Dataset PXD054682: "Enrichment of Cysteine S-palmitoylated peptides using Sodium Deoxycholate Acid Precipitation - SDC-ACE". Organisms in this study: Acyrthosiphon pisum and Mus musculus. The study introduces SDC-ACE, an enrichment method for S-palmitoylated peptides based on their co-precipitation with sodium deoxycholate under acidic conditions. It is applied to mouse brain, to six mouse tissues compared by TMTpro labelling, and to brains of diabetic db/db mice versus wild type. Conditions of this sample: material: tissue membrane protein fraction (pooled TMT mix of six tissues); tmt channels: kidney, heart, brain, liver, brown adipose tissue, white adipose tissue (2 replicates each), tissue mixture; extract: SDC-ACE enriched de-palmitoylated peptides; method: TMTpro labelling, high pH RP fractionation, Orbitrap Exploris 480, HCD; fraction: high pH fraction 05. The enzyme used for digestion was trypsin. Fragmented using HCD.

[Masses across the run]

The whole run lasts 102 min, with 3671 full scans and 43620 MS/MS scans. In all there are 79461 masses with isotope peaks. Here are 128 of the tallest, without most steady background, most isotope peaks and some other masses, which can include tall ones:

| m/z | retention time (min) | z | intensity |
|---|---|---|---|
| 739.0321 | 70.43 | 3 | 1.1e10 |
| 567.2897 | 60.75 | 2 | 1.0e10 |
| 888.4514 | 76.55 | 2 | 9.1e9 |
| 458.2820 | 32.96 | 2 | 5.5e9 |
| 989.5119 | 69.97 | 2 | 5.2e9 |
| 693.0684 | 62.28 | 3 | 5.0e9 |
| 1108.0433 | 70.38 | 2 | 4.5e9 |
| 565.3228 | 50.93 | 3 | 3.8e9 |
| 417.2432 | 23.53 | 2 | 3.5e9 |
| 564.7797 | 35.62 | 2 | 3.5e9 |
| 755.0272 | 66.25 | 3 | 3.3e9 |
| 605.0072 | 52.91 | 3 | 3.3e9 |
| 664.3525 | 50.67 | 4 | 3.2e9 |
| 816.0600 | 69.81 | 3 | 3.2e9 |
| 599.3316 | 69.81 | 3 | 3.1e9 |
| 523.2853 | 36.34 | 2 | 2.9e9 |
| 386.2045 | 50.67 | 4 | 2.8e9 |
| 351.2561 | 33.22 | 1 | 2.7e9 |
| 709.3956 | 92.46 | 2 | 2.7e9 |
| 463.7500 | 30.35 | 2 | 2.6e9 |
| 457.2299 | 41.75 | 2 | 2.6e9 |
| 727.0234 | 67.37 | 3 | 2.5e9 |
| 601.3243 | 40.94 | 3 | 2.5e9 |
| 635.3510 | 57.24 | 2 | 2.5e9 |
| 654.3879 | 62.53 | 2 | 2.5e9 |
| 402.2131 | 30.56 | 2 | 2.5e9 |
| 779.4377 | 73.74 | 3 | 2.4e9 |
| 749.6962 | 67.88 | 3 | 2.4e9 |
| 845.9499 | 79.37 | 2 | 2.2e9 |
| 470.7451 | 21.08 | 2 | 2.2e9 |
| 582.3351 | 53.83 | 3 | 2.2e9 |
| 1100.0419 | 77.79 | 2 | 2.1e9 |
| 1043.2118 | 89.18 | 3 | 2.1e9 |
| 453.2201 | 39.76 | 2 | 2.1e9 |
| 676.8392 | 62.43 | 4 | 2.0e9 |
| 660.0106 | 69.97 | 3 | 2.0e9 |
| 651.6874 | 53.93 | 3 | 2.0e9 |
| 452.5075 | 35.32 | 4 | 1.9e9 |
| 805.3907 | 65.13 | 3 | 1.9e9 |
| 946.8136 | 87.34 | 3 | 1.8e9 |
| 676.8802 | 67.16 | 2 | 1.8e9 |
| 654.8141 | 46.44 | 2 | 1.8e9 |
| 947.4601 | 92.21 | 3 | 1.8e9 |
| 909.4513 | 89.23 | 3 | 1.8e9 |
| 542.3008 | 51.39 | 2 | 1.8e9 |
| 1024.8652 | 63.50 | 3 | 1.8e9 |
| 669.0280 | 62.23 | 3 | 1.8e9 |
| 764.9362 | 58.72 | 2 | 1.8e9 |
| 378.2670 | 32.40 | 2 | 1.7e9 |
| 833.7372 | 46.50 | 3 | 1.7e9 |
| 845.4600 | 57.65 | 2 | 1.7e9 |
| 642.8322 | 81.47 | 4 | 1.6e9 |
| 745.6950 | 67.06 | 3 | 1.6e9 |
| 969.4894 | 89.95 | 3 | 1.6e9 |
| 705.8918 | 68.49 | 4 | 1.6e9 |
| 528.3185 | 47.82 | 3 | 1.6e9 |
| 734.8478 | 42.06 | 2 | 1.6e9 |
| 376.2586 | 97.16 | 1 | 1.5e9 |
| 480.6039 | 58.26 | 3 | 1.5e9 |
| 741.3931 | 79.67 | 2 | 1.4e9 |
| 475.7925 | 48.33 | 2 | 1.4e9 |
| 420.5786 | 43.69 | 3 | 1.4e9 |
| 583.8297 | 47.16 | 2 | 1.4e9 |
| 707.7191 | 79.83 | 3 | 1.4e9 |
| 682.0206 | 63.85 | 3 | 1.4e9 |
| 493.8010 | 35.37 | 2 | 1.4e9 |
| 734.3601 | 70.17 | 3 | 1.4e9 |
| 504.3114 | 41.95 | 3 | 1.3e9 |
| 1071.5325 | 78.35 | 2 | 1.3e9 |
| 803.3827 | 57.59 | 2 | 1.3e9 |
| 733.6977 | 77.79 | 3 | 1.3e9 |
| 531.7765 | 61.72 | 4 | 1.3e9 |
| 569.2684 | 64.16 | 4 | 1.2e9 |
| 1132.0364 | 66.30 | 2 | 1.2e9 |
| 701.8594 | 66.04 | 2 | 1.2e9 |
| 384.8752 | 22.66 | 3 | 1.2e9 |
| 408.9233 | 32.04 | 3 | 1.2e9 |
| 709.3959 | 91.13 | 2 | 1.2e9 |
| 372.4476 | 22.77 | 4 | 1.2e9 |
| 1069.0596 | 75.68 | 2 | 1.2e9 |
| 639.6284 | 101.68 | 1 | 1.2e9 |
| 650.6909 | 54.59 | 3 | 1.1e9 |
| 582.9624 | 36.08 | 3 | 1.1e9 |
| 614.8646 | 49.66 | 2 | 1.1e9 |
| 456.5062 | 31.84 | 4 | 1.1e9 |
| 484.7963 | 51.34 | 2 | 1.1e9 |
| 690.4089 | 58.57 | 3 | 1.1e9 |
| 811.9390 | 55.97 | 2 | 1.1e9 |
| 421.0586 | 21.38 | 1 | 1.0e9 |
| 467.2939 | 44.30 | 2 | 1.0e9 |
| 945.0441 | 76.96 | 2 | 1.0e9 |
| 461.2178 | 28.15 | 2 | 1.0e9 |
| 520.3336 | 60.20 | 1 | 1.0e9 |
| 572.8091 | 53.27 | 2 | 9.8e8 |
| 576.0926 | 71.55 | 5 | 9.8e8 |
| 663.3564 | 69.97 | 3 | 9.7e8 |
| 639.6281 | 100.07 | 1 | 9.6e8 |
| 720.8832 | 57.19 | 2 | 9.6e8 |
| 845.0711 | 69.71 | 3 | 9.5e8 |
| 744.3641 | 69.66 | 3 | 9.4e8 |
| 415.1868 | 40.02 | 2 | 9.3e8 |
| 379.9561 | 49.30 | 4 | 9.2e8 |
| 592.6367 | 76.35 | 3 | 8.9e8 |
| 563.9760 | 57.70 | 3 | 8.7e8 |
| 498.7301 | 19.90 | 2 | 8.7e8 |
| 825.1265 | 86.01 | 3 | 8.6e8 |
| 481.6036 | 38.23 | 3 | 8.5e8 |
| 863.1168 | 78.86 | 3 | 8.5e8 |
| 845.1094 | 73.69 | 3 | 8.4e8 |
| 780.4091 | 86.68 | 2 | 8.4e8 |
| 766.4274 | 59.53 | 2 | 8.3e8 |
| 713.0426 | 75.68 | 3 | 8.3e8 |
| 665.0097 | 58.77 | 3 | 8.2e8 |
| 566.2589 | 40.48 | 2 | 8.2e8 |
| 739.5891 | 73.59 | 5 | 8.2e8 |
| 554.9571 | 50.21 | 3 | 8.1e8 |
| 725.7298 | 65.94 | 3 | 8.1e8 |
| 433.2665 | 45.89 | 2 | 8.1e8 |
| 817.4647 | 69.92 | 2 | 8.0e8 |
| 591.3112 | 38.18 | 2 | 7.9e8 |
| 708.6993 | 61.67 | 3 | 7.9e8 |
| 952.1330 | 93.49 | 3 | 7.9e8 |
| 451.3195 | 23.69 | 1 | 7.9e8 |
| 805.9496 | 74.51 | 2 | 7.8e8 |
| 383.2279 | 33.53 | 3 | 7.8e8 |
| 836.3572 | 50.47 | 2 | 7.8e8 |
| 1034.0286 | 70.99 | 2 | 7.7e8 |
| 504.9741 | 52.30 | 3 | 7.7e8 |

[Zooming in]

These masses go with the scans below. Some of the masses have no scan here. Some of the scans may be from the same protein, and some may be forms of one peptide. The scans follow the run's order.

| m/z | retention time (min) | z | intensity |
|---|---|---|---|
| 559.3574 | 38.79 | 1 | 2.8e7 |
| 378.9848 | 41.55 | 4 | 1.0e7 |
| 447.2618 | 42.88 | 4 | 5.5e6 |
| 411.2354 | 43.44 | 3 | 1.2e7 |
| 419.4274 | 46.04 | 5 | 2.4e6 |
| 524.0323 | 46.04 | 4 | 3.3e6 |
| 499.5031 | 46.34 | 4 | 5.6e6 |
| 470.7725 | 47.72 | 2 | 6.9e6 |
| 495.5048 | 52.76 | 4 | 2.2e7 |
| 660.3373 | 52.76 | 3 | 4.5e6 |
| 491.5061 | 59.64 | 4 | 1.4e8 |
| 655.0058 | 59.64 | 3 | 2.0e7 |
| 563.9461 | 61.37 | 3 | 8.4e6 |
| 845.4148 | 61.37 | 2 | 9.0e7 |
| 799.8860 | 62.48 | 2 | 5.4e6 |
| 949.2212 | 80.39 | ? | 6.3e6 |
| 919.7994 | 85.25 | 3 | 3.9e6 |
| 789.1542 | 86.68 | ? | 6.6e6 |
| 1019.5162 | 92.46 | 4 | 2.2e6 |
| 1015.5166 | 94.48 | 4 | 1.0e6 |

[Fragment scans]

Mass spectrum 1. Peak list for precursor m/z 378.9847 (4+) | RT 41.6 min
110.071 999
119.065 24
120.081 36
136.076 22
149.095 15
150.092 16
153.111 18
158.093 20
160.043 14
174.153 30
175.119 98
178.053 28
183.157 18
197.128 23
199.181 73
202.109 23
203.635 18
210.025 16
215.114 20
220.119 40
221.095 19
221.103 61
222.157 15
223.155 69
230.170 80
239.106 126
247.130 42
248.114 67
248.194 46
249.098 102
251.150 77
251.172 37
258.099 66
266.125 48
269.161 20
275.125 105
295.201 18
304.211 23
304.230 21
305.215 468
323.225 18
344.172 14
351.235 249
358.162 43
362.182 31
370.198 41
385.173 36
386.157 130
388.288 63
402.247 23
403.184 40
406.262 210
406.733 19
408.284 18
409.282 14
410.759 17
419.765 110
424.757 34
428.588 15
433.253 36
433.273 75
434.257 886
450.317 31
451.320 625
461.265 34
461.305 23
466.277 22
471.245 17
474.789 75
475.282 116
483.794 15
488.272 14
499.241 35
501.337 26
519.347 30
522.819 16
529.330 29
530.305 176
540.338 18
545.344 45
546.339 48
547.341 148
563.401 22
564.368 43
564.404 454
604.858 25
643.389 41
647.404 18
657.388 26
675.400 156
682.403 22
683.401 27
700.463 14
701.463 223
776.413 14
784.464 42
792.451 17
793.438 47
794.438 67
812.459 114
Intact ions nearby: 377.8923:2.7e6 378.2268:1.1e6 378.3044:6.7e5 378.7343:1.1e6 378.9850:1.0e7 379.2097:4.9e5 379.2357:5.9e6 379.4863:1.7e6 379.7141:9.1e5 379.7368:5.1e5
Fragment assignments: 110.07 (Imm-H); 223.16 (int HL-28); 247.13 (int HH-28); 251.15 (int HL); 266.13 (int QH); 275.13 (int HH); 305.22 (cleaved tag); 351.24 (y3(2+)); 403.18 (int QHH); 406.26 (a1); 406.73 (b4(2+)); 419.77 (y4(2+)); 434.26 (b1); 451.32 (y1); 475.28 (y5-17(2+)); 483.79 (y5(2+)); 519.35 (a2); 529.33 (b2-18); 540.34 (y6(2+)); 547.34 (b2); 564.40 (y2); 647.40 (a3); 657.39 (b3-18); 675.40 (b3); 701.46 (y3); 784.46 (a4); 812.46 (b4)
Proposed sequence: [TMTpro]-EIQHHLK[TMTpro] 85% / [TMTpro]-ELQHHLK[TMTpro] 15%
The I/L forms fit the peaks equally well.
From: Endophilin-A2 (Sh3gl1, Q62419) (or a close relative)

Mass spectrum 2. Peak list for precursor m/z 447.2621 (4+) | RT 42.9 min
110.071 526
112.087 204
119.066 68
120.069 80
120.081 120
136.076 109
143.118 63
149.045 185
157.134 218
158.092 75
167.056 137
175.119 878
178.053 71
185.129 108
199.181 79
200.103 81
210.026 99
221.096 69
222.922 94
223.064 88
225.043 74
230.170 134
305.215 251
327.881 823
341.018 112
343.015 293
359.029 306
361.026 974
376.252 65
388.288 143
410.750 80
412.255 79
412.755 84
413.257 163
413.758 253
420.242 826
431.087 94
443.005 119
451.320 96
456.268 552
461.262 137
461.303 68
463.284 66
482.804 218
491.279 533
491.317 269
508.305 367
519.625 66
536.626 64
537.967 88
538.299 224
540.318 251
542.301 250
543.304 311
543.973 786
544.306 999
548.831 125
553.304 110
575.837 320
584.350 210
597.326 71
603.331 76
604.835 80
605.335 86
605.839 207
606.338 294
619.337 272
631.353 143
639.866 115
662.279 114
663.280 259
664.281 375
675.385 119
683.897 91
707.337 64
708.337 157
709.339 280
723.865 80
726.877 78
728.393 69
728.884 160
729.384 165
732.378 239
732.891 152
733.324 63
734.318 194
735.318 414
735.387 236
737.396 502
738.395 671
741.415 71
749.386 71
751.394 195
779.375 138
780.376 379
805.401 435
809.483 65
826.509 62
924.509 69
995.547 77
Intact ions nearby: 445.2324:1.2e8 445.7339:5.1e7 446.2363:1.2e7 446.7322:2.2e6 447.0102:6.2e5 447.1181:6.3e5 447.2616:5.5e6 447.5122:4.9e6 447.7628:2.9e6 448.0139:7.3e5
Fragment assignments: 112.09 (Imm-R-17); 120.08 (Imm-F); 158.09 (y1-17); 175.12 (y1); 305.22 (cleaved tag); 327.88 (y5(3+)); 420.24 (b1); 443.01 (p-17(4+)); 456.27 (y9(3+)); 461.26 (y3-17); 463.28 (a2); 482.80 (y5-17(2+)); 491.28 (b2); 491.32 (y5(2+)); 540.32 (y6-17(2+)); 548.83 (y6(2+)); 575.84 (y7-17(2+)); 584.35 (y7(2+)); 619.34 (b3); 639.87 (y8-17(2+)); 675.39 (y9-17(2+)); 683.90 (y9(2+)); 805.40 (b5)
Proposed sequence: [TMTpro]-DAQADAK[TMTpro]FRR 90%
From: BTB/POZ domain-containing protein KCTD12 (Kctd12, Q6WVG3)

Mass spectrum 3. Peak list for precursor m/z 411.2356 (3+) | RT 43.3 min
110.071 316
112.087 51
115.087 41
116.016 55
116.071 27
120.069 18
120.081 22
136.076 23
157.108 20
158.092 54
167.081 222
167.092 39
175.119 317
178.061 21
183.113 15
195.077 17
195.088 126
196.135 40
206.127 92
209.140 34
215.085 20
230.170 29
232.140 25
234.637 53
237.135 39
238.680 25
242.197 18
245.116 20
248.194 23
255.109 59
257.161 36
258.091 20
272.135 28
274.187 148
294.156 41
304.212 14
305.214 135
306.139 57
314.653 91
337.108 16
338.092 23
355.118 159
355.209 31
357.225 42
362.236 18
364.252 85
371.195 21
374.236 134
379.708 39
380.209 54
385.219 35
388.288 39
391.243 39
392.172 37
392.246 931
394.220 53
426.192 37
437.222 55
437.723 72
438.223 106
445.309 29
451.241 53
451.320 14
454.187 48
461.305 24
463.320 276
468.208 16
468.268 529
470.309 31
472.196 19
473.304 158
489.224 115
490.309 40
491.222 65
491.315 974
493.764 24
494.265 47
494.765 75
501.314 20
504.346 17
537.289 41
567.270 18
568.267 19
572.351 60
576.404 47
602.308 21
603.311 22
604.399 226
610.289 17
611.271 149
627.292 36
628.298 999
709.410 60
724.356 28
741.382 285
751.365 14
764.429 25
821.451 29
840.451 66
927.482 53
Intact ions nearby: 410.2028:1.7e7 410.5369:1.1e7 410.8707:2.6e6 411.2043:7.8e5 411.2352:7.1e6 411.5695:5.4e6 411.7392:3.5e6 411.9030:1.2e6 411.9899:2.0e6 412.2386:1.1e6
Fragment assignments: 110.07 (Imm-H); 112.09 (Imm-R-17); 157.11 (y1-18); 158.09 (y1-17); 167.09 (int GH-28); 175.12 (y1); 195.09 (int GH); 206.13 (y3(2+)); 209.14 (int HV-28); 234.64 (y4(2+)); 237.14 (int HV); 257.16 (y2-17); 274.19 (y2); 294.16 (int GHV); 305.21 (cleaved tag); 306.14 (y5-17(2+)); 314.65 (y5(2+)); 355.12 (int C[Carbamidomethyl]GH); 364.25 (a1); 371.20 (y6(2+)); 392.25 (b1); 394.22 (y3-17); 451.24 (y4-17); 454.19 (int C[Carbamidomethyl]GHV); 463.32 (a2); 468.27 (y4); 473.30 (b2-18); 491.32 (b2); 576.40 (a3); 604.40 (b3); 611.27 (y5-17); 628.30 (y5); 724.36 (y6-17); 741.38 (y6); 764.43 (b4); 821.45 (b5); 840.45 (y7)
Proposed sequence: [TMTpro]-SVLC[Carbamidomethyl]GHVR 99%
From: WD repeat-containing protein 81 (Wdr81, Q5ND34)

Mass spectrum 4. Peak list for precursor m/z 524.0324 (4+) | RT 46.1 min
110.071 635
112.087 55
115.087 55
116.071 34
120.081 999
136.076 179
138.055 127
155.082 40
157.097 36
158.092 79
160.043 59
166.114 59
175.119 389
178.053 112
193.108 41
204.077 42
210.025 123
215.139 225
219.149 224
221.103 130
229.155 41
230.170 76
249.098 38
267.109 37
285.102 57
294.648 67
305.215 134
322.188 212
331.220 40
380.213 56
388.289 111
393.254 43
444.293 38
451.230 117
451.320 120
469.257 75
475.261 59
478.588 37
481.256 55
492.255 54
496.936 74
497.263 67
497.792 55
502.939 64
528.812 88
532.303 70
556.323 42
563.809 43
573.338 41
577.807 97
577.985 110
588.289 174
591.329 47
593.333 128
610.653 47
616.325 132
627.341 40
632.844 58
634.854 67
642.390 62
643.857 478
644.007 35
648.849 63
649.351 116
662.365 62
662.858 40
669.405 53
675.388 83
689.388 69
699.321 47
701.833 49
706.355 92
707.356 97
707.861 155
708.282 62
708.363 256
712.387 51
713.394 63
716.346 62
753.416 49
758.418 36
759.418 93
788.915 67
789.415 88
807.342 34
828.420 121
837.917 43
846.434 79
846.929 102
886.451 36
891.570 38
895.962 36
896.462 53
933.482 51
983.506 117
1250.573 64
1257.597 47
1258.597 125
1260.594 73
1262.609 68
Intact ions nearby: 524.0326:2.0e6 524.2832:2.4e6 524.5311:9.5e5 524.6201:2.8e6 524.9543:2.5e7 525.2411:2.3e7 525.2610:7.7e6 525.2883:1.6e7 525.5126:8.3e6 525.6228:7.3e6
Fragment assignments: 110.07 (Imm-H); 112.09 (Imm-R-17); 120.08 (Imm-F); 158.09 (y1-17); 175.12 (y1); 219.15 (a2); 294.65 (y4(2+)); 305.22 (cleaved tag); 322.19 (y2); 451.23 (y3); 492.26 (y8(2+)); 577.99 (y11(3+)); 588.29 (y4); 616.33 (y12(3+)); 632.84 (b8(2+)); 649.35 (y13(3+)); 689.39 (b9(2+)); 699.32 (y5-17); 716.35 (y5); 753.42 (b10(2+)); 886.45 (y7); 983.51 (y8)
Proposed sequence: FVDC[Carbamidomethyl]RK[TMTpro]PGLQHEFR 99%
From: WD repeat-containing protein 81 (Wdr81, Q5ND34)

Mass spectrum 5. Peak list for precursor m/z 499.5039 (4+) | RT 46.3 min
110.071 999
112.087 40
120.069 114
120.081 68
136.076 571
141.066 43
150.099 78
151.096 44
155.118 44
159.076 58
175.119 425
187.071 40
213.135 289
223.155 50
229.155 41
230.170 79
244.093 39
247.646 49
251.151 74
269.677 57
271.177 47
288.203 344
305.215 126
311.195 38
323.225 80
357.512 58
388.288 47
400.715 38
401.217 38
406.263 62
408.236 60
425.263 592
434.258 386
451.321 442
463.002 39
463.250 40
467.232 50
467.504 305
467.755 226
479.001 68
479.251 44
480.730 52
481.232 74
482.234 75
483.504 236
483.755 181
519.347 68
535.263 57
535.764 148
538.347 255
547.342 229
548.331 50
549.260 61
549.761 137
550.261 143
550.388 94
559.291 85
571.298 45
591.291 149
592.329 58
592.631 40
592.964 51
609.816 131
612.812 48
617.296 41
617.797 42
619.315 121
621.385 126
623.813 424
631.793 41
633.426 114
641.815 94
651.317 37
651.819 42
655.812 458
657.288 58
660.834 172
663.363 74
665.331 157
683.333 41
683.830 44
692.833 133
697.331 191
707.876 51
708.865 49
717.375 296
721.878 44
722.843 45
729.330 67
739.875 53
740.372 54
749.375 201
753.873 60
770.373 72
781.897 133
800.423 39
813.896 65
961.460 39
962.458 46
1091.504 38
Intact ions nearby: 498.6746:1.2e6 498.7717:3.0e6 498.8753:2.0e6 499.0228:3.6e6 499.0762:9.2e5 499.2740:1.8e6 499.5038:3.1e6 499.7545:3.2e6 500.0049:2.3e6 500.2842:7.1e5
Fragment assignments: 110.07 (Imm-H); 112.09 (Imm-R-17); 175.12 (y1); 213.14 (y3(2+)); 269.68 (y4(2+)); 271.18 (y2-17); 288.20 (y2); 305.22 (cleaved tag); 406.26 (a1); 408.24 (y3-17); 425.26 (y3); 434.26 (b1); 483.50 (p-64(4+)); 483.76 (p-64(4+) isotope); 519.35 (a2); 538.35 (y4); 547.34 (b2); 591.29 (b7(2+)); 619.32 (y10-64(2+)); 621.39 (y5-64); 651.32 (y10(2+)); 651.82 (y10(2+) isotope); 655.81 (b8(2+)); 729.33 (b9(2+))
Proposed sequence: [TMTpro]-ELM[Oxidation]NRC[Carbamidomethyl]GEM[Oxidation]LHIR 99%
From: Aquaporin-3 (Aqp3, Q8R2N1)

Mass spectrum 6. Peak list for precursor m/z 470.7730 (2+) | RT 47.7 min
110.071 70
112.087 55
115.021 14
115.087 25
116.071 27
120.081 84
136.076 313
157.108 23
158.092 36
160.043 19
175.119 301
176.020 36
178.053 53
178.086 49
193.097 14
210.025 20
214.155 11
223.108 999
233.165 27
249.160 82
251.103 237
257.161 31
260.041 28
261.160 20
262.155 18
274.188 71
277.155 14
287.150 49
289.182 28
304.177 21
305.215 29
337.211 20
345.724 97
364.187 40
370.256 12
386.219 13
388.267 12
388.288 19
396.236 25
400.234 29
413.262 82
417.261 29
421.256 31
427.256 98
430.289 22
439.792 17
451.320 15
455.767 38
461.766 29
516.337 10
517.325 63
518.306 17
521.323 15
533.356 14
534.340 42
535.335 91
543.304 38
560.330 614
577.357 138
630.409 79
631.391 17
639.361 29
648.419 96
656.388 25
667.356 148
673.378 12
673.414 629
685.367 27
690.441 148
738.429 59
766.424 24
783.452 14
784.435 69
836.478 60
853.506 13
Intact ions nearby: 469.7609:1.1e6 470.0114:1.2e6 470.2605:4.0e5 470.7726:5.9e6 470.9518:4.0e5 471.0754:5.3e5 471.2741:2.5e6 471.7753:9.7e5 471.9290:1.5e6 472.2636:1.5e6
Fragment assignments: 112.09 (Imm-R-17); 120.08 (Imm-F); 136.08 (Imm-Y); 157.11 (y1-18); 158.09 (y1-17); 175.12 (y1); 223.11 (a2); 233.17 (int IF-28); 249.16 (int YI-28); 251.10 (b2); 257.16 (y2-17); 261.16 (int IF); 274.19 (y2); 277.16 (int YI); 289.18 (y4(2+)); 304.18 (int FR); 337.21 (y5-17(2+)); 345.72 (y5(2+)); 364.19 (b3); 413.26 (y3-17); 417.26 (int IFR); 427.26 (y6(2+)); 430.29 (y3); 461.77 (p-18(2+)); 560.33 (y4-17); 577.36 (y4); 639.36 (a5); 667.36 (b5); 673.41 (y5-17); 690.44 (y5); 738.43 (a6); 766.42 (b6); 836.48 (y6-17); 853.51 (y6)
Proposed sequence: SYIFRVR 99%
From: Myomesin-1 (Myom1, Q62234)

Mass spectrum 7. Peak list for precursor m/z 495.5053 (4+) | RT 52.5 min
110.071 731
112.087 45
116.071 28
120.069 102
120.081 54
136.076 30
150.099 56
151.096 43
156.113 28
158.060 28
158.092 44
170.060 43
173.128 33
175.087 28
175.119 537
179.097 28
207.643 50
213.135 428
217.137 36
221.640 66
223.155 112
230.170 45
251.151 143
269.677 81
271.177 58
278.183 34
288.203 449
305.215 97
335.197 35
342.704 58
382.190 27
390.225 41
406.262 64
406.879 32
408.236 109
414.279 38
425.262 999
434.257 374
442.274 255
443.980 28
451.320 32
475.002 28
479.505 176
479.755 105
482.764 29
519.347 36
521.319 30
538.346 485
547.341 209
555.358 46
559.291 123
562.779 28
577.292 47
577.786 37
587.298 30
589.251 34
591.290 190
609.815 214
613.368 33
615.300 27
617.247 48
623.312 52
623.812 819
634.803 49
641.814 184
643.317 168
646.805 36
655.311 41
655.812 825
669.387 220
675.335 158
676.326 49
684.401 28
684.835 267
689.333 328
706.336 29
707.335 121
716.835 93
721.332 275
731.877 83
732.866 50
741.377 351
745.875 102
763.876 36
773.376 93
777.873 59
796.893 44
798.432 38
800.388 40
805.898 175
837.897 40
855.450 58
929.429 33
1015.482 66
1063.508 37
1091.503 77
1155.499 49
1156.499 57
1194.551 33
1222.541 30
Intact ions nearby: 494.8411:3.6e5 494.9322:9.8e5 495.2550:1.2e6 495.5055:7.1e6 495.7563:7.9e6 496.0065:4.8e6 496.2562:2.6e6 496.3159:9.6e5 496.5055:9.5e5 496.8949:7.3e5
Against scan 5, this peptide measures about 15.99 Da lighter. Recurring here: scan 5's b7(2+), b8(2+), y1, y2, y3, y3(2+), y4 and y4(2+). Shifted by that mass, divided by the ion's charge: that scan's b9(2+) to 721.33, y10(2+) to 643.32.
Fragment assignments: 110.07 (Imm-H); 112.09 (Imm-R-17); 158.09 (y1-17); 175.12 (y1); 213.14 (y3(2+)); 223.16 (int LH-28); 251.15 (int LH); 269.68 (y4(2+)); 271.18 (y2-17); 288.20 (y2); 305.22 (cleaved tag); 335.20 (y5(2+)); 382.19 (int MLH); 406.26 (a1); 408.24 (y3-17); 425.26 (y3); 434.26 (b1); 479.51 (p-64(4+)); 479.76 (p-64(4+) isotope); 482.76 (b5(2+)); 519.35 (a2); 521.32 (y4-17); 538.35 (y4); 547.34 (b2); 562.78 (b6(2+)); 577.29 (y9-18(2+)); 577.79 (y9-17(2+)); 591.29 (b7(2+)); 634.80 (y10-17(2+)); 643.32 (y10(2+)); 646.81 (b8-18(2+)); 655.81 (b8(2+)); 669.39 (y5); 684.84 (y11-64(2+)); 716.84 (y11(2+)); 721.33 (b9(2+)); 741.38 (y12-64(2+)); 773.38 (y12(2+)); 777.87 (b10(2+)); 798.43 (y6); 837.90 (b11-17(2+)); 855.45 (y7); 1015.48 (y8)
Proposed sequence: [TMTpro]-ELM[Oxidation]NRC[Carbamidomethyl]GEMLHIR 99%
From: Aquaporin-3 (Aqp3, Q8R2N1)

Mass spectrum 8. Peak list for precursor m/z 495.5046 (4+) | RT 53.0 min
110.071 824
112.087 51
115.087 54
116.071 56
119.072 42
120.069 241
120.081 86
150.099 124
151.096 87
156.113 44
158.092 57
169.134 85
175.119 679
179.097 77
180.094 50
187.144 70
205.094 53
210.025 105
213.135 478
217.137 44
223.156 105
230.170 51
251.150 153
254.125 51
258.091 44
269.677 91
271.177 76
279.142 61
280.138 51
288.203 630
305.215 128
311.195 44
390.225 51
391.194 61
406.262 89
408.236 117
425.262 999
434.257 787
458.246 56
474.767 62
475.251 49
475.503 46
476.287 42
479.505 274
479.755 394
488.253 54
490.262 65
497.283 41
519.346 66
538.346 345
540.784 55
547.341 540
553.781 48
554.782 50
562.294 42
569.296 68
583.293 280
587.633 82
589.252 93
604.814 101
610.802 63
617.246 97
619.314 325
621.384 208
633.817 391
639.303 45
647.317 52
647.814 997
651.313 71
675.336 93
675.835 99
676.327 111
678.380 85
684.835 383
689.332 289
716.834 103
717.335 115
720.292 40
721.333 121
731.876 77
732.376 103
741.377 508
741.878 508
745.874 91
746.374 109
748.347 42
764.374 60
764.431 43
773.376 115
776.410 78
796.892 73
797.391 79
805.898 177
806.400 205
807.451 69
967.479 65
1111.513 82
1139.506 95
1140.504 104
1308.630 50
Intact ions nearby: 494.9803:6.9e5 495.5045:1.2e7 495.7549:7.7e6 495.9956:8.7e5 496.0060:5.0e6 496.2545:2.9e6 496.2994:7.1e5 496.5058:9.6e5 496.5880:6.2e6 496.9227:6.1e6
The same precursor as scan 7. A modification may sit on another residue here, which would move the fragments between the two sites. Recurring here: that scan's y1, y2, y3, y3(2+), y4, y4(2+), y11(2+) and y12(2+).
Fragment assignments: 110.07 (Imm-H); 112.09 (Imm-R-17); 158.09 (y1-17); 175.12 (y1); 213.14 (y3(2+)); 223.16 (int LH-28); 251.15 (int LH); 269.68 (y4(2+)); 271.18 (y2-17); 288.20 (y2); 305.22 (cleaved tag); 406.26 (a1); 408.24 (y3-17); 425.26 (y3); 434.26 (b1); 474.77 (b5(2+)); 479.51 (p-64(4+)); 479.76 (p-64(4+) isotope); 519.35 (a2); 538.35 (y4); 547.34 (b2); 554.78 (b6(2+)); 583.29 (b7(2+)); 619.31 (y10-64(2+)); 621.38 (y5-64); 639.30 (b8-17(2+)); 647.81 (b8(2+)); 651.31 (y10(2+)); 678.38 (b3); 684.84 (y11-64(2+)); 716.83 (y11(2+)); 717.34 (y11(2+) isotope); 721.33 (b9(2+)); 741.38 (y12-64(2+)); 741.88 (y12-64(2+) isotope); 764.37 (y12-18(2+)); 773.38 (y12(2+)); 797.39 (y6-17); 807.45 (y7-64); 967.48 (y8-64)
Proposed sequence: [TMTpro]-ELMNRC[Carbamidomethyl]GEM[Oxidation]LHIR 99%
From: Aquaporin-3 (Aqp3, Q8R2N1)

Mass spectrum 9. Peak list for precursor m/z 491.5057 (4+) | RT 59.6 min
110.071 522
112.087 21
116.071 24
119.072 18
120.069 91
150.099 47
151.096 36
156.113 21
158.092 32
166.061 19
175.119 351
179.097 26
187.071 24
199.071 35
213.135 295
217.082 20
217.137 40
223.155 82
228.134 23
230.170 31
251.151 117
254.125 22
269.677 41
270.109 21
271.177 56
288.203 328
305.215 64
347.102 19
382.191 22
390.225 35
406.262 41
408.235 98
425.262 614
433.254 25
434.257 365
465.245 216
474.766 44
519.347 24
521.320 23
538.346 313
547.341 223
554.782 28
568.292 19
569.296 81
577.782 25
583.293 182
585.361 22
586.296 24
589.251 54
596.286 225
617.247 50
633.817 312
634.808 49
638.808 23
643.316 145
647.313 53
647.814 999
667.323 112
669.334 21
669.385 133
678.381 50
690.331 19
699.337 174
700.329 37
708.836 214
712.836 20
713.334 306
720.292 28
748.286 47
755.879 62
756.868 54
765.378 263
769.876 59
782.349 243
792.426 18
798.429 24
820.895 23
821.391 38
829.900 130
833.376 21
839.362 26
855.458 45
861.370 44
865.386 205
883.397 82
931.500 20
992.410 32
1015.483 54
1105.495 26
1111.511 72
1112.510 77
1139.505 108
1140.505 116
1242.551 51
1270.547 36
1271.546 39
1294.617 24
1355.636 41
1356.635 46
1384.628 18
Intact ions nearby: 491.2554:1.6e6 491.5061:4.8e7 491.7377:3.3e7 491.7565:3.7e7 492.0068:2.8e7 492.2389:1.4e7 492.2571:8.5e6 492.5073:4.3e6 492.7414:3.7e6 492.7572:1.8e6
Relative to scan 8, the neutral mass is about 16.00 Da lighter. The peaks in common include scan 8's b7(2+), b8(2+), y1, y2, y3, y3(2+), y4 and y4(2+). Shifted by that mass, divided by the ion's charge: that scan's b9(2+) to 713.33, y10(2+) to 643.32, y11(2+) to 708.84, y12(2+) to 765.38.
Fragment assignments: 110.07 (Imm-H); 112.09 (Imm-R-17); 158.09 (y1-17); 175.12 (y1); 187.07 (int GE); 213.14 (y3(2+)); 223.16 (int LH-28); 251.15 (int LH); 269.68 (y4(2+)); 271.18 (y2-17); 288.20 (y2); 305.22 (cleaved tag); 347.10 (int C[Carbamidomethyl]GE); 382.19 (int MLH); 406.26 (a1); 408.24 (y3-17); 425.26 (y3); 434.26 (b1); 474.77 (b5(2+)); 519.35 (a2); 521.32 (y4-17); 538.35 (y4); 547.34 (b2); 554.78 (b6(2+)); 577.78 (y9-17(2+)); 583.29 (b7(2+)); 586.30 (y9(2+)); 634.81 (y10-17(2+)); 638.81 (b8-18(2+)); 643.32 (y10(2+)); 647.81 (b8(2+)); 669.39 (y5); 678.38 (b3); 700.33 (y11-17(2+)); 708.84 (y11(2+)); 713.33 (b9(2+)); 756.87 (y12-17(2+)); 765.38 (y12(2+)); 769.88 (b10(2+)); 792.43 (b4); 798.43 (y6); 829.90 (b11-17(2+)); 855.46 (y7); 931.50 (b5-17); 1015.48 (y8); 1294.62 (b8)
Proposed sequence: [TMTpro]-ELMNRC[Carbamidomethyl]GEMLHIR 99%
From: Aquaporin-3 (Aqp3, Q8R2N1)

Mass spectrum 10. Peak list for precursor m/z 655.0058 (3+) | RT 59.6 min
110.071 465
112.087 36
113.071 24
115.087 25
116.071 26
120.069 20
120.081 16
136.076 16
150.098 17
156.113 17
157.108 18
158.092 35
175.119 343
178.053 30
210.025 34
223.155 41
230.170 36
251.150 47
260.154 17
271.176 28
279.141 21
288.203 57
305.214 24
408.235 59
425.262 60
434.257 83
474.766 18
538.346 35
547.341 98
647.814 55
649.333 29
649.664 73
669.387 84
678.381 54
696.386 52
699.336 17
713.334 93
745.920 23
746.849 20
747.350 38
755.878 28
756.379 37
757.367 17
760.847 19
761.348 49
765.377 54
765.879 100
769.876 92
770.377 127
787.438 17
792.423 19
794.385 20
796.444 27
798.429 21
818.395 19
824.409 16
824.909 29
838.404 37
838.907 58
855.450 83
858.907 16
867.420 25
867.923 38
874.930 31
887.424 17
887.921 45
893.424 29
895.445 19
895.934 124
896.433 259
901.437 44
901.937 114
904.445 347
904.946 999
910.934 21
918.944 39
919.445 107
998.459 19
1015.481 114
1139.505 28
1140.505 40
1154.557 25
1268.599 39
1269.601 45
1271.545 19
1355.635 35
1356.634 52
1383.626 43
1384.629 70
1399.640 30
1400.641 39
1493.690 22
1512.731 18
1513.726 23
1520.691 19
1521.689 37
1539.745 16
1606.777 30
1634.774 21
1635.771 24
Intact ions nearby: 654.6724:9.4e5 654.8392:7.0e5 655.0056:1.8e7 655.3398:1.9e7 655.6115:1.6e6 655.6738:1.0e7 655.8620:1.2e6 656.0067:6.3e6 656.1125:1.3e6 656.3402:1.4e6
The same neutral mass as scan 9, at another charge and at about the same time. The peaks in common include scan 9's y2, y3, y4, y5, y6, y7, y8 and y12(2+).
Fragment assignments: 110.07 (Imm-H); 112.09 (Imm-R-17); 157.11 (y1-18); 158.09 (y1-17); 175.12 (y1); 271.18 (y2-17); 288.20 (y2); 305.21 (cleaved tag); 408.24 (y3-17); 425.26 (y3); 434.26 (b1); 474.77 (b5(2+)); 538.35 (y4); 547.34 (b2); 647.81 (b8(2+)); 649.33 (p-17(3+)); 669.39 (y5); 678.38 (b3); 713.33 (b9(2+)); 756.38 (y12-18(2+)); 765.38 (y12(2+)); 765.88 (y12(2+) isotope); 769.88 (b10(2+)); 770.38 (b10(2+) isotope); 792.42 (b4); 798.43 (y6); 838.40 (b11(2+)); 838.91 (b11(2+) isotope); 855.45 (y7); 998.46 (y8-17); 1015.48 (y8); 1154.56 (y9-17); 1268.60 (y10-17); 1269.60 (y10-17 isotope); 1399.64 (y11-17); 1400.64 (y11-17 isotope); 1512.73 (y12-17); 1513.73 (y12-17 isotope)
Proposed sequence: [TMTpro]-ELMNRC[Carbamidomethyl]GEMLHIR 99%
From: Aquaporin-3 (Aqp3, Q8R2N1)

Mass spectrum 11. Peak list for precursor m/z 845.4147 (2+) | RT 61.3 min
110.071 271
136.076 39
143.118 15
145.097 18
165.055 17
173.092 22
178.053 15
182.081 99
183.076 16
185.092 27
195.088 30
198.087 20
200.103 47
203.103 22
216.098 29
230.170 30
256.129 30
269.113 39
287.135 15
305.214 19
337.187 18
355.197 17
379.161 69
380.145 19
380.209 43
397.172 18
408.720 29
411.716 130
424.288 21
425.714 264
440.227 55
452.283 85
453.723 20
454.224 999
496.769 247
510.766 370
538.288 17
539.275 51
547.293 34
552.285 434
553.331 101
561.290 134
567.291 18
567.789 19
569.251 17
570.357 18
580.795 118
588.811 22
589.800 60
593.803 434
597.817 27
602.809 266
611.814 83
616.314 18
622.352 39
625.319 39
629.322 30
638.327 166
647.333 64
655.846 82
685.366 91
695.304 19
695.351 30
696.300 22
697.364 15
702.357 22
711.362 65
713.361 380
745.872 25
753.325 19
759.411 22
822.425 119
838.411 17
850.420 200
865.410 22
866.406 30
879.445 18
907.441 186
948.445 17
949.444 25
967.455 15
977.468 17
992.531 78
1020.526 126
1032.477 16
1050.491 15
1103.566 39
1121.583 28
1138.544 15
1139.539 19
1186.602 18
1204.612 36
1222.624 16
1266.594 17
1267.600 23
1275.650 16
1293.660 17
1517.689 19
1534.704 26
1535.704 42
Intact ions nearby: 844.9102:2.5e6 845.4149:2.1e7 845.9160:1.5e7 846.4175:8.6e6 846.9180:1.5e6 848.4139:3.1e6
Fragment assignments: 110.07 (Imm-H); 136.08 (Imm-Y); 145.10 (int TA-28); 173.09 (int TA); 182.08 (y1); 185.09 (int TT-18); 195.09 (int HG); 198.09 (int QS-18); 200.10 (int AQ); 203.10 (int TT); 216.10 (int QS); 269.11 (y2); 287.14 (int AQS); 305.21 (cleaved tag); 379.16 (y3-18); 380.15 (y3-17); 397.17 (y3); 424.29 (a1); 452.28 (b1); 510.77 (b6(2+)); 552.29 (b7-18(2+)); 553.33 (b2); 561.29 (b7(2+)); 569.25 (y5); 602.81 (b8-18(2+)); 611.81 (b8(2+)); 638.33 (b9-18(2+)); 647.33 (b9(2+)); 685.37 (a3); 695.35 (b3-18); 702.36 (b10-18(2+)); 711.36 (b10(2+)); 713.36 (b3); 745.87 (b11-18(2+)); 822.43 (a4); 850.42 (b4); 879.45 (a5); 907.44 (b5); 977.47 (y9); 992.53 (a6); 1020.53 (b6); 1103.57 (b7-18); 1121.58 (b7); 1204.61 (b8-18); 1222.62 (b8); 1275.65 (b9-18); 1293.66 (b9)
Proposed sequence: [TMTpro]-FTC[Carbamidomethyl]HGLTTAQSY 99%
From: Myomesin-1 (Myom1, Q62234)

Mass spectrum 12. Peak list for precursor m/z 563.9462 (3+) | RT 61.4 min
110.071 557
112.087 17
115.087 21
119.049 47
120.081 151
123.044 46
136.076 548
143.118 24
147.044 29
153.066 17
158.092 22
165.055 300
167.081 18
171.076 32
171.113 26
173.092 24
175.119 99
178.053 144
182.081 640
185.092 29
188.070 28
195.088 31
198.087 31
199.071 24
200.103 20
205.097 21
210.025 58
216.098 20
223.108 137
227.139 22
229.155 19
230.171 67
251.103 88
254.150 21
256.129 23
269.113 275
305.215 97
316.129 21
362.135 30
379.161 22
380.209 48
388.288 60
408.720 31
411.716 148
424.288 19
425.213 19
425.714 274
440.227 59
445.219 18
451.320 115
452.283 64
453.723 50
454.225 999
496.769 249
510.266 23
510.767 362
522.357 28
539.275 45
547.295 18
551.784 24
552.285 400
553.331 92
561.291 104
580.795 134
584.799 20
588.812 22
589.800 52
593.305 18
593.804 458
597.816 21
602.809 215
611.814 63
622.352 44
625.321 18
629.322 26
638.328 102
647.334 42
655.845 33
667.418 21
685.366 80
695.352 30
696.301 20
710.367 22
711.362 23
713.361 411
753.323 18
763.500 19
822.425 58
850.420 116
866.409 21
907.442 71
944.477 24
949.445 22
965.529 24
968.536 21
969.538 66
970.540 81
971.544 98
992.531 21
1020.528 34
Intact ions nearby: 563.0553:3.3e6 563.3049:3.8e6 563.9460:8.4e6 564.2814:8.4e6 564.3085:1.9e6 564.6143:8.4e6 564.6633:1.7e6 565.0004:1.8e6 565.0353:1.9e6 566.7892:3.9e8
Same neutral mass as scan 11, at another charge and at about the same time. Shared peaks include that scan's b6, b6(2+), b7(2+), b8(2+), b9(2+), b10(2+), y1 and y2.
Fragment assignments: 110.07 (Imm-H); 120.08 (Imm-F); 136.08 (Imm-Y); 143.12 (int GL-28); 171.11 (int GL); 173.09 (int TA); 182.08 (y1); 195.09 (int HG); 198.09 (int QS-18); 200.10 (int AQ); 216.10 (int QS); 251.10 (y2-18); 269.11 (y2); 305.22 (cleaved tag); 379.16 (y3-18); 424.29 (a1); 425.71 (b4(2+)); 445.22 (b5-18(2+)); 452.28 (b1); 454.23 (b5(2+)); 510.77 (b6(2+)); 552.29 (b7-18(2+)); 553.33 (b2); 561.29 (b7(2+)); 602.81 (b8-18(2+)); 611.81 (b8(2+)); 638.33 (b9-18(2+)); 647.33 (b9(2+)); 685.37 (a3); 695.35 (b3-18); 711.36 (b10(2+)); 713.36 (b3); 822.43 (a4); 850.42 (b4); 907.44 (b5); 992.53 (a6); 1020.53 (b6)
Proposed sequence: [TMTpro]-FTC[Carbamidomethyl]HGLTTAQSY 99%
From: Myomesin-1 (Myom1, Q62234)

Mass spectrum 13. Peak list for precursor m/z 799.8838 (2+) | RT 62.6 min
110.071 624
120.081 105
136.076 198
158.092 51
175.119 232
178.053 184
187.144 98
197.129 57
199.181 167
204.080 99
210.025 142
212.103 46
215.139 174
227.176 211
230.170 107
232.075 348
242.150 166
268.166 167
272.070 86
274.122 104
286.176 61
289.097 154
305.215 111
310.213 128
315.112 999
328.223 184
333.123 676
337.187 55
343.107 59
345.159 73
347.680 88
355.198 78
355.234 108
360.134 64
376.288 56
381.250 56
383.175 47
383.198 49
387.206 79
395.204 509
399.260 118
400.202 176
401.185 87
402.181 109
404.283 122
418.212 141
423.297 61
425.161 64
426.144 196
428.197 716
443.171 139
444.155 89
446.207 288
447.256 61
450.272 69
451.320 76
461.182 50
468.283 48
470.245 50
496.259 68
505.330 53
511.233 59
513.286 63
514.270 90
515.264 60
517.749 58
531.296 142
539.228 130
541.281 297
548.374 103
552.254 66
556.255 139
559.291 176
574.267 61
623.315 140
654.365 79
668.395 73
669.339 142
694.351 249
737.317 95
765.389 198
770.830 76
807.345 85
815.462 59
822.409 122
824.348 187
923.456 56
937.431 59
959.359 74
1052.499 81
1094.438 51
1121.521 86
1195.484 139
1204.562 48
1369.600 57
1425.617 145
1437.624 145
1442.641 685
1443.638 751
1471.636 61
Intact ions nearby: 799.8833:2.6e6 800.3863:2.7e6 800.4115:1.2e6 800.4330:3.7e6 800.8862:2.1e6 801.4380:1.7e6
Fragment assignments: 120.08 (Imm-F); 136.08 (Imm-Y); 158.09 (y1-17); 175.12 (y1); 305.22 (cleaved tag); 376.29 (a1); 395.20 (y3); 404.28 (b1); 505.33 (b2); 668.40 (b3); 815.46 (b4); 1094.44 (y8); 1195.48 (y9); 1204.56 (b7)
Proposed sequence: [TMTpro]-VTYFC[Carbamidomethyl]NDGYR 90%
From: CUB and sushi domain-containing protein 3 (Csmd3, Q80T79)

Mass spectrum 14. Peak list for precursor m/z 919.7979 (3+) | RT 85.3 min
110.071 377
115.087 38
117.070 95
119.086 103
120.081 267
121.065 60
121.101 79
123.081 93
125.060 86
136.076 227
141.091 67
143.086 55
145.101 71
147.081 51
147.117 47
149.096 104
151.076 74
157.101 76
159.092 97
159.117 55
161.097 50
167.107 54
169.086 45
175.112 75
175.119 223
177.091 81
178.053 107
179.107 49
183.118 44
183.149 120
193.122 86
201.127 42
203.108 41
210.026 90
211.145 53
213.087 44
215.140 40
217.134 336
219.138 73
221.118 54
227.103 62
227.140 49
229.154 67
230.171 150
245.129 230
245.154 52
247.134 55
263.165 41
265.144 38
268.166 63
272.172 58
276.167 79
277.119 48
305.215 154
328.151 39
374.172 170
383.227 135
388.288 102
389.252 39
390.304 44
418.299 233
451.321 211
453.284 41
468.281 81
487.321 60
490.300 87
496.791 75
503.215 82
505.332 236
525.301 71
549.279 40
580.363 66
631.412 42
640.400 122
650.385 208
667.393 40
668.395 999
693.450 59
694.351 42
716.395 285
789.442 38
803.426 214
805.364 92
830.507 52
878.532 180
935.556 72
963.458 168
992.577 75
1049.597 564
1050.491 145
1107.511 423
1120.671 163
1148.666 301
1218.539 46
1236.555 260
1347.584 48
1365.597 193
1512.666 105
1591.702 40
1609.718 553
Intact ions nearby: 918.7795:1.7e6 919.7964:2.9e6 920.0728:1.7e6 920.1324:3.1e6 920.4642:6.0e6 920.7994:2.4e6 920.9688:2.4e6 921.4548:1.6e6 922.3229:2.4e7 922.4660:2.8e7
Fragment assignments: 120.08 (Imm-F); 136.08 (Imm-Y); 175.12 (y1); 183.15 (int PL-28); 211.15 (int PL); 215.14 (int TL); 217.13 (int PF-28); 227.10 (int PE); 245.13 (int PF); 268.17 (int PLG); 276.17 (y2); 277.12 (int FE); 305.22 (cleaved tag); 328.15 (int PET); 374.17 (int PFE); 389.25 (y3); 390.30 (a1); 418.30 (b1); 487.32 (b2-18); 490.30 (y4); 503.22 (int PFEE); 505.33 (b2); 640.40 (a3); 650.39 (b3-18); 668.40 (b3); 716.40 (y6); 803.43 (y7); 805.36 (y14(2+)); 878.53 (b5); 935.56 (b6); 963.46 (y8); 992.58 (b7); 1049.60 (b8); 1050.49 (y9); 1107.51 (y10); 1120.67 (a9); 1148.67 (b9); 1218.54 (y11-18); 1236.56 (y11); 1347.58 (y12-18); 1365.60 (y12); 1512.67 (y13); 1591.70 (y14-18); 1609.72 (y14)
Proposed sequence: [TMTpro]-LSYPLGGGVPFEEGSC[Carbamidomethyl]SPETLTR 99%
From: WD repeat-containing protein 81 (Wdr81, Q5ND34)

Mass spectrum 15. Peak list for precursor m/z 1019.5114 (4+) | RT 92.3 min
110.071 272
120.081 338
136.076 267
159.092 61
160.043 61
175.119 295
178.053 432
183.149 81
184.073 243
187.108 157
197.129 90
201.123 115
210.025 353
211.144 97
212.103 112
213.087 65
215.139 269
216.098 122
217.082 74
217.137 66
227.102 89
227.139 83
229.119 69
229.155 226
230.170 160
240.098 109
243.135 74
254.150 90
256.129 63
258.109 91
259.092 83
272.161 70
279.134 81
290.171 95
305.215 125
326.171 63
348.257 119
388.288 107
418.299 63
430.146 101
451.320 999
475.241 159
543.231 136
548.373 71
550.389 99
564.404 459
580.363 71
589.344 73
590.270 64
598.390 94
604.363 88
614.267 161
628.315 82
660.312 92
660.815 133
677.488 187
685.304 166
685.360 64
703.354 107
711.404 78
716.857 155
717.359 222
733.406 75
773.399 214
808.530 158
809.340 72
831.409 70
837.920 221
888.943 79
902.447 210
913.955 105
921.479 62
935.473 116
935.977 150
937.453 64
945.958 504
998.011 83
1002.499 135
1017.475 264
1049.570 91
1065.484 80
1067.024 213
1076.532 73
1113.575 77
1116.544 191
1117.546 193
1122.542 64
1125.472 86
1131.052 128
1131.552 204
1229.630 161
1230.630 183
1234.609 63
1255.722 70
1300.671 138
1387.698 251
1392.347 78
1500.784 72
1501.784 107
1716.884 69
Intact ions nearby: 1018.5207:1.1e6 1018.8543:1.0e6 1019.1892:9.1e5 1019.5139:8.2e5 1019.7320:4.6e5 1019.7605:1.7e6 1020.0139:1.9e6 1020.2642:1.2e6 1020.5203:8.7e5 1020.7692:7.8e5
Fragment assignments: 110.07 (Imm-H); 136.08 (Imm-Y); 175.12 (y1); 254.15 (int LSA-18); 272.16 (int LSA); 305.22 (cleaved tag); 475.24 (y3); 590.27 (y4); 604.36 (b3); 660.31 (b9(2+)); 660.82 (b9(2+) isotope); 703.35 (y5); 716.86 (b10(2+)); 717.36 (b10(2+) isotope); 733.41 (b4); 773.40 (b11(2+)); 831.41 (y6); 837.92 (b12(2+)); 902.45 (y7); 921.48 (b6); 937.45 (b14-17(2+)); 945.96 (b14(2+)); 1002.50 (b15(2+)); 1017.48 (y8); 1067.02 (b16(2+)); 1116.54 (y9); 1117.55 (y9 isotope); 1122.54 (b17-17(2+)); 1131.05 (b17(2+)); 1131.55 (b17(2+) isotope); 1229.63 (y10); 1230.63 (y10 isotope); 1300.67 (y11); 1387.70 (y12); 1500.78 (y13); 1501.78 (y13 isotope)
Proposed sequence: [TMTpro]-EVAETSM[Oxidation]HNLLETDIEQVSQLSALVDAQLDYHR 99%
From: Endophilin-A2 (Sh3gl1, Q62419)

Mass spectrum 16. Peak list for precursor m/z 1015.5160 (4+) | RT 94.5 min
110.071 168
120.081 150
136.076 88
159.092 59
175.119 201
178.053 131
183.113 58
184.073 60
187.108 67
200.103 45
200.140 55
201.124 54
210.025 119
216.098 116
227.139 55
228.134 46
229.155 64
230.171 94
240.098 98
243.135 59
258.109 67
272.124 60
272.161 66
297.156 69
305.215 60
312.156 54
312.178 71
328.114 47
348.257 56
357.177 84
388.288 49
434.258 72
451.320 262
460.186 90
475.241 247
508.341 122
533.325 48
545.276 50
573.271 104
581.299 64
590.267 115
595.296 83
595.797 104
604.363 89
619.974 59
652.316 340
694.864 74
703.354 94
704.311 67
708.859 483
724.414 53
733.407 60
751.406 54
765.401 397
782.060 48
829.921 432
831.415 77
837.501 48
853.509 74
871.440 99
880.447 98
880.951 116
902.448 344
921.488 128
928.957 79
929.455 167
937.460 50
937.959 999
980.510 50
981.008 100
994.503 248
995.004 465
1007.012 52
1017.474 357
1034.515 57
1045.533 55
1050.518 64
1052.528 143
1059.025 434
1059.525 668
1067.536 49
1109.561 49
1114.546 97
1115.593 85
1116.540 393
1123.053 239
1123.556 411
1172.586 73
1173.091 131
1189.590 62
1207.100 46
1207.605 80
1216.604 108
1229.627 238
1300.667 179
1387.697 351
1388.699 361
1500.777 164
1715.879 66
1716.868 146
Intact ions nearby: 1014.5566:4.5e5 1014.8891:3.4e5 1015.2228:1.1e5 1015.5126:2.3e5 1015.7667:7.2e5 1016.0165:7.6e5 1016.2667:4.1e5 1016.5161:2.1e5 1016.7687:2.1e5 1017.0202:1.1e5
Against scan 15, the neutral mass is about 15.98 Da lighter. Recurring here: scan 15's y6, y7, y8, y9, y10, y11, y12 and y13. Shifted by that mass, divided by the ion's charge: that scan's b9(2+) to 652.32, b10(2+) to 708.86, b11(2+) to 765.40, b12(2+) to 829.92, b14(2+) to 937.96.
Fragment assignments: 110.07 (Imm-H); 136.08 (Imm-Y); 175.12 (y1); 183.11 (int LS-18); 187.11 (int VS); 200.10 (int AQ); 200.14 (int NL-28); 201.12 (int LS); 216.10 (int SQ); 228.13 (int NL); 240.10 (int EQ-18); 243.14 (int LE); 258.11 (int EQ); 272.16 (int LSA); 305.22 (cleaved tag); 312.18 (y2); 357.18 (int EQV); 434.26 (b1); 475.24 (y3); 533.33 (b2); 590.27 (y4); 595.30 (b8(2+)); 595.80 (b8(2+) isotope); 604.36 (b3); 652.32 (b9(2+)); 703.35 (y5); 708.86 (b10(2+)); 733.41 (b4); 765.40 (b11(2+)); 829.92 (b12(2+)); 831.42 (y6); 871.44 (b13-18(2+)); 880.45 (b13(2+)); 880.95 (b13(2+) isotope); 902.45 (y7); 921.49 (b6); 928.96 (b14-18(2+)); 929.46 (b14-17(2+)); 937.96 (b14(2+)); 994.50 (b15(2+)); 995.00 (b15(2+) isotope); 1017.47 (y8); 1034.52 (b7-18); 1050.52 (b16-17(2+)); 1052.53 (b7); 1059.03 (b16(2+)); 1059.53 (b16(2+) isotope); 1114.55 (b17-17(2+)); 1116.54 (y9); 1123.05 (b17(2+)); 1123.56 (b17(2+) isotope); 1172.59 (b18(2+)); 1173.09 (b18(2+) isotope); 1189.59 (b8); 1207.10 (b19-18(2+)); 1207.61 (b19-18(2+) isotope); 1229.63 (y10); 1300.67 (y11); 1387.70 (y12); 1388.70 (y12 isotope); 1500.78 (y13); 1715.88 (y15)
Proposed sequence: [TMTpro]-EVAETSMHNLLETDIEQVSQLSALVDAQLDYHR 99%
From: Endophilin-A2 (Sh3gl1, Q62419)

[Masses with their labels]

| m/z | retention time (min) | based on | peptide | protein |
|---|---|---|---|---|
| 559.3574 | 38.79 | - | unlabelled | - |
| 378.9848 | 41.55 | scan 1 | [TMTpro]-EIQHHLK[TMTpro] | Sh3gl1 (or a close relative) |
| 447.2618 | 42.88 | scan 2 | [TMTpro]-DAQADAK[TMTpro]FRR | Kctd12 |
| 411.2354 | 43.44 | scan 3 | [TMTpro]-SVLC[Carbamidomethyl]GHVR | Wdr81 |
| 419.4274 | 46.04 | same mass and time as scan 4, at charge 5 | FVDC[Carbamidomethyl]RK[TMTpro]PGLQHEFR | Wdr81 |
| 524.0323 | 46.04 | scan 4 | FVDC[Carbamidomethyl]RK[TMTpro]PGLQHEFR | Wdr81 |
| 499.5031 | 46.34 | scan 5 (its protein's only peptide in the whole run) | [TMTpro]-ELM[Oxidation]NRC[Carbamidomethyl]GEM[Oxidation]LHIR | Aqp3 (rests on one peptide) |
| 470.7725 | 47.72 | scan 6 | SYIFRVR | Myom1 |
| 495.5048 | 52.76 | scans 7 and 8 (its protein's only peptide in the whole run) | [TMTpro]-ELM[Oxidation]NRC[Carbamidomethyl]GEMLHIR | Aqp3 (rests on one peptide) |
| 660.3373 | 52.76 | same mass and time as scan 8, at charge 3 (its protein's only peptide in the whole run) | [TMTpro]-ELMNRC[Carbamidomethyl]GEM[Oxidation]LHIR | Aqp3 (rests on one peptide) |
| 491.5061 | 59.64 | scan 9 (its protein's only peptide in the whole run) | [TMTpro]-ELMNRC[Carbamidomethyl]GEMLHIR | Aqp3 (rests on one peptide) |
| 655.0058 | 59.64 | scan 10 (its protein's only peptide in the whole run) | [TMTpro]-ELMNRC[Carbamidomethyl]GEMLHIR | Aqp3 (rests on one peptide) |
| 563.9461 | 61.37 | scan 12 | [TMTpro]-FTC[Carbamidomethyl]HGLTTAQSY | Myom1 |
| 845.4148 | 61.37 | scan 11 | [TMTpro]-FTC[Carbamidomethyl]HGLTTAQSY | Myom1 |
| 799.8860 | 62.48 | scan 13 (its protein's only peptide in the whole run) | [TMTpro]-VTYFC[Carbamidomethyl]NDGYR | Csmd3 (rests on one peptide) |
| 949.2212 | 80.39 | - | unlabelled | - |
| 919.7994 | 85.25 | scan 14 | [TMTpro]-LSYPLGGGVPFEEGSC[Carbamidomethyl]SPETLTR | Wdr81 |
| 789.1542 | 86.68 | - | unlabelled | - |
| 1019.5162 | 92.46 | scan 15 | [TMTpro]-EVAETSM[Oxidation]HNLLETDIEQVSQLSALVDAQLDYHR | Sh3gl1 |
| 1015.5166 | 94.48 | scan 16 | [TMTpro]-EVAETSMHNLLETDIEQVSQLSALVDAQLDYHR | Sh3gl1 |

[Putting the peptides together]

- Scans 1, 15 and 16: 2 peptides of Endophilin-A2 (Sh3gl1, Q62419). These scans cover residues 153-159 and 195-227 of its 368 residues. 1 of the peptides could also come from a close relative.
- Scans 3, 4 and 14: 3 peptides of WD repeat-containing protein 81 (Wdr81, Q5ND34). These scans cover residues 113-135, 459-466 and 1759-1772 of its 1934 residues.
- Scans 6, 11 and 12: 2 peptides of Myomesin-1 (Myom1, Q62234). These scans cover residues 559-565 and 776-787 of its 1667 residues.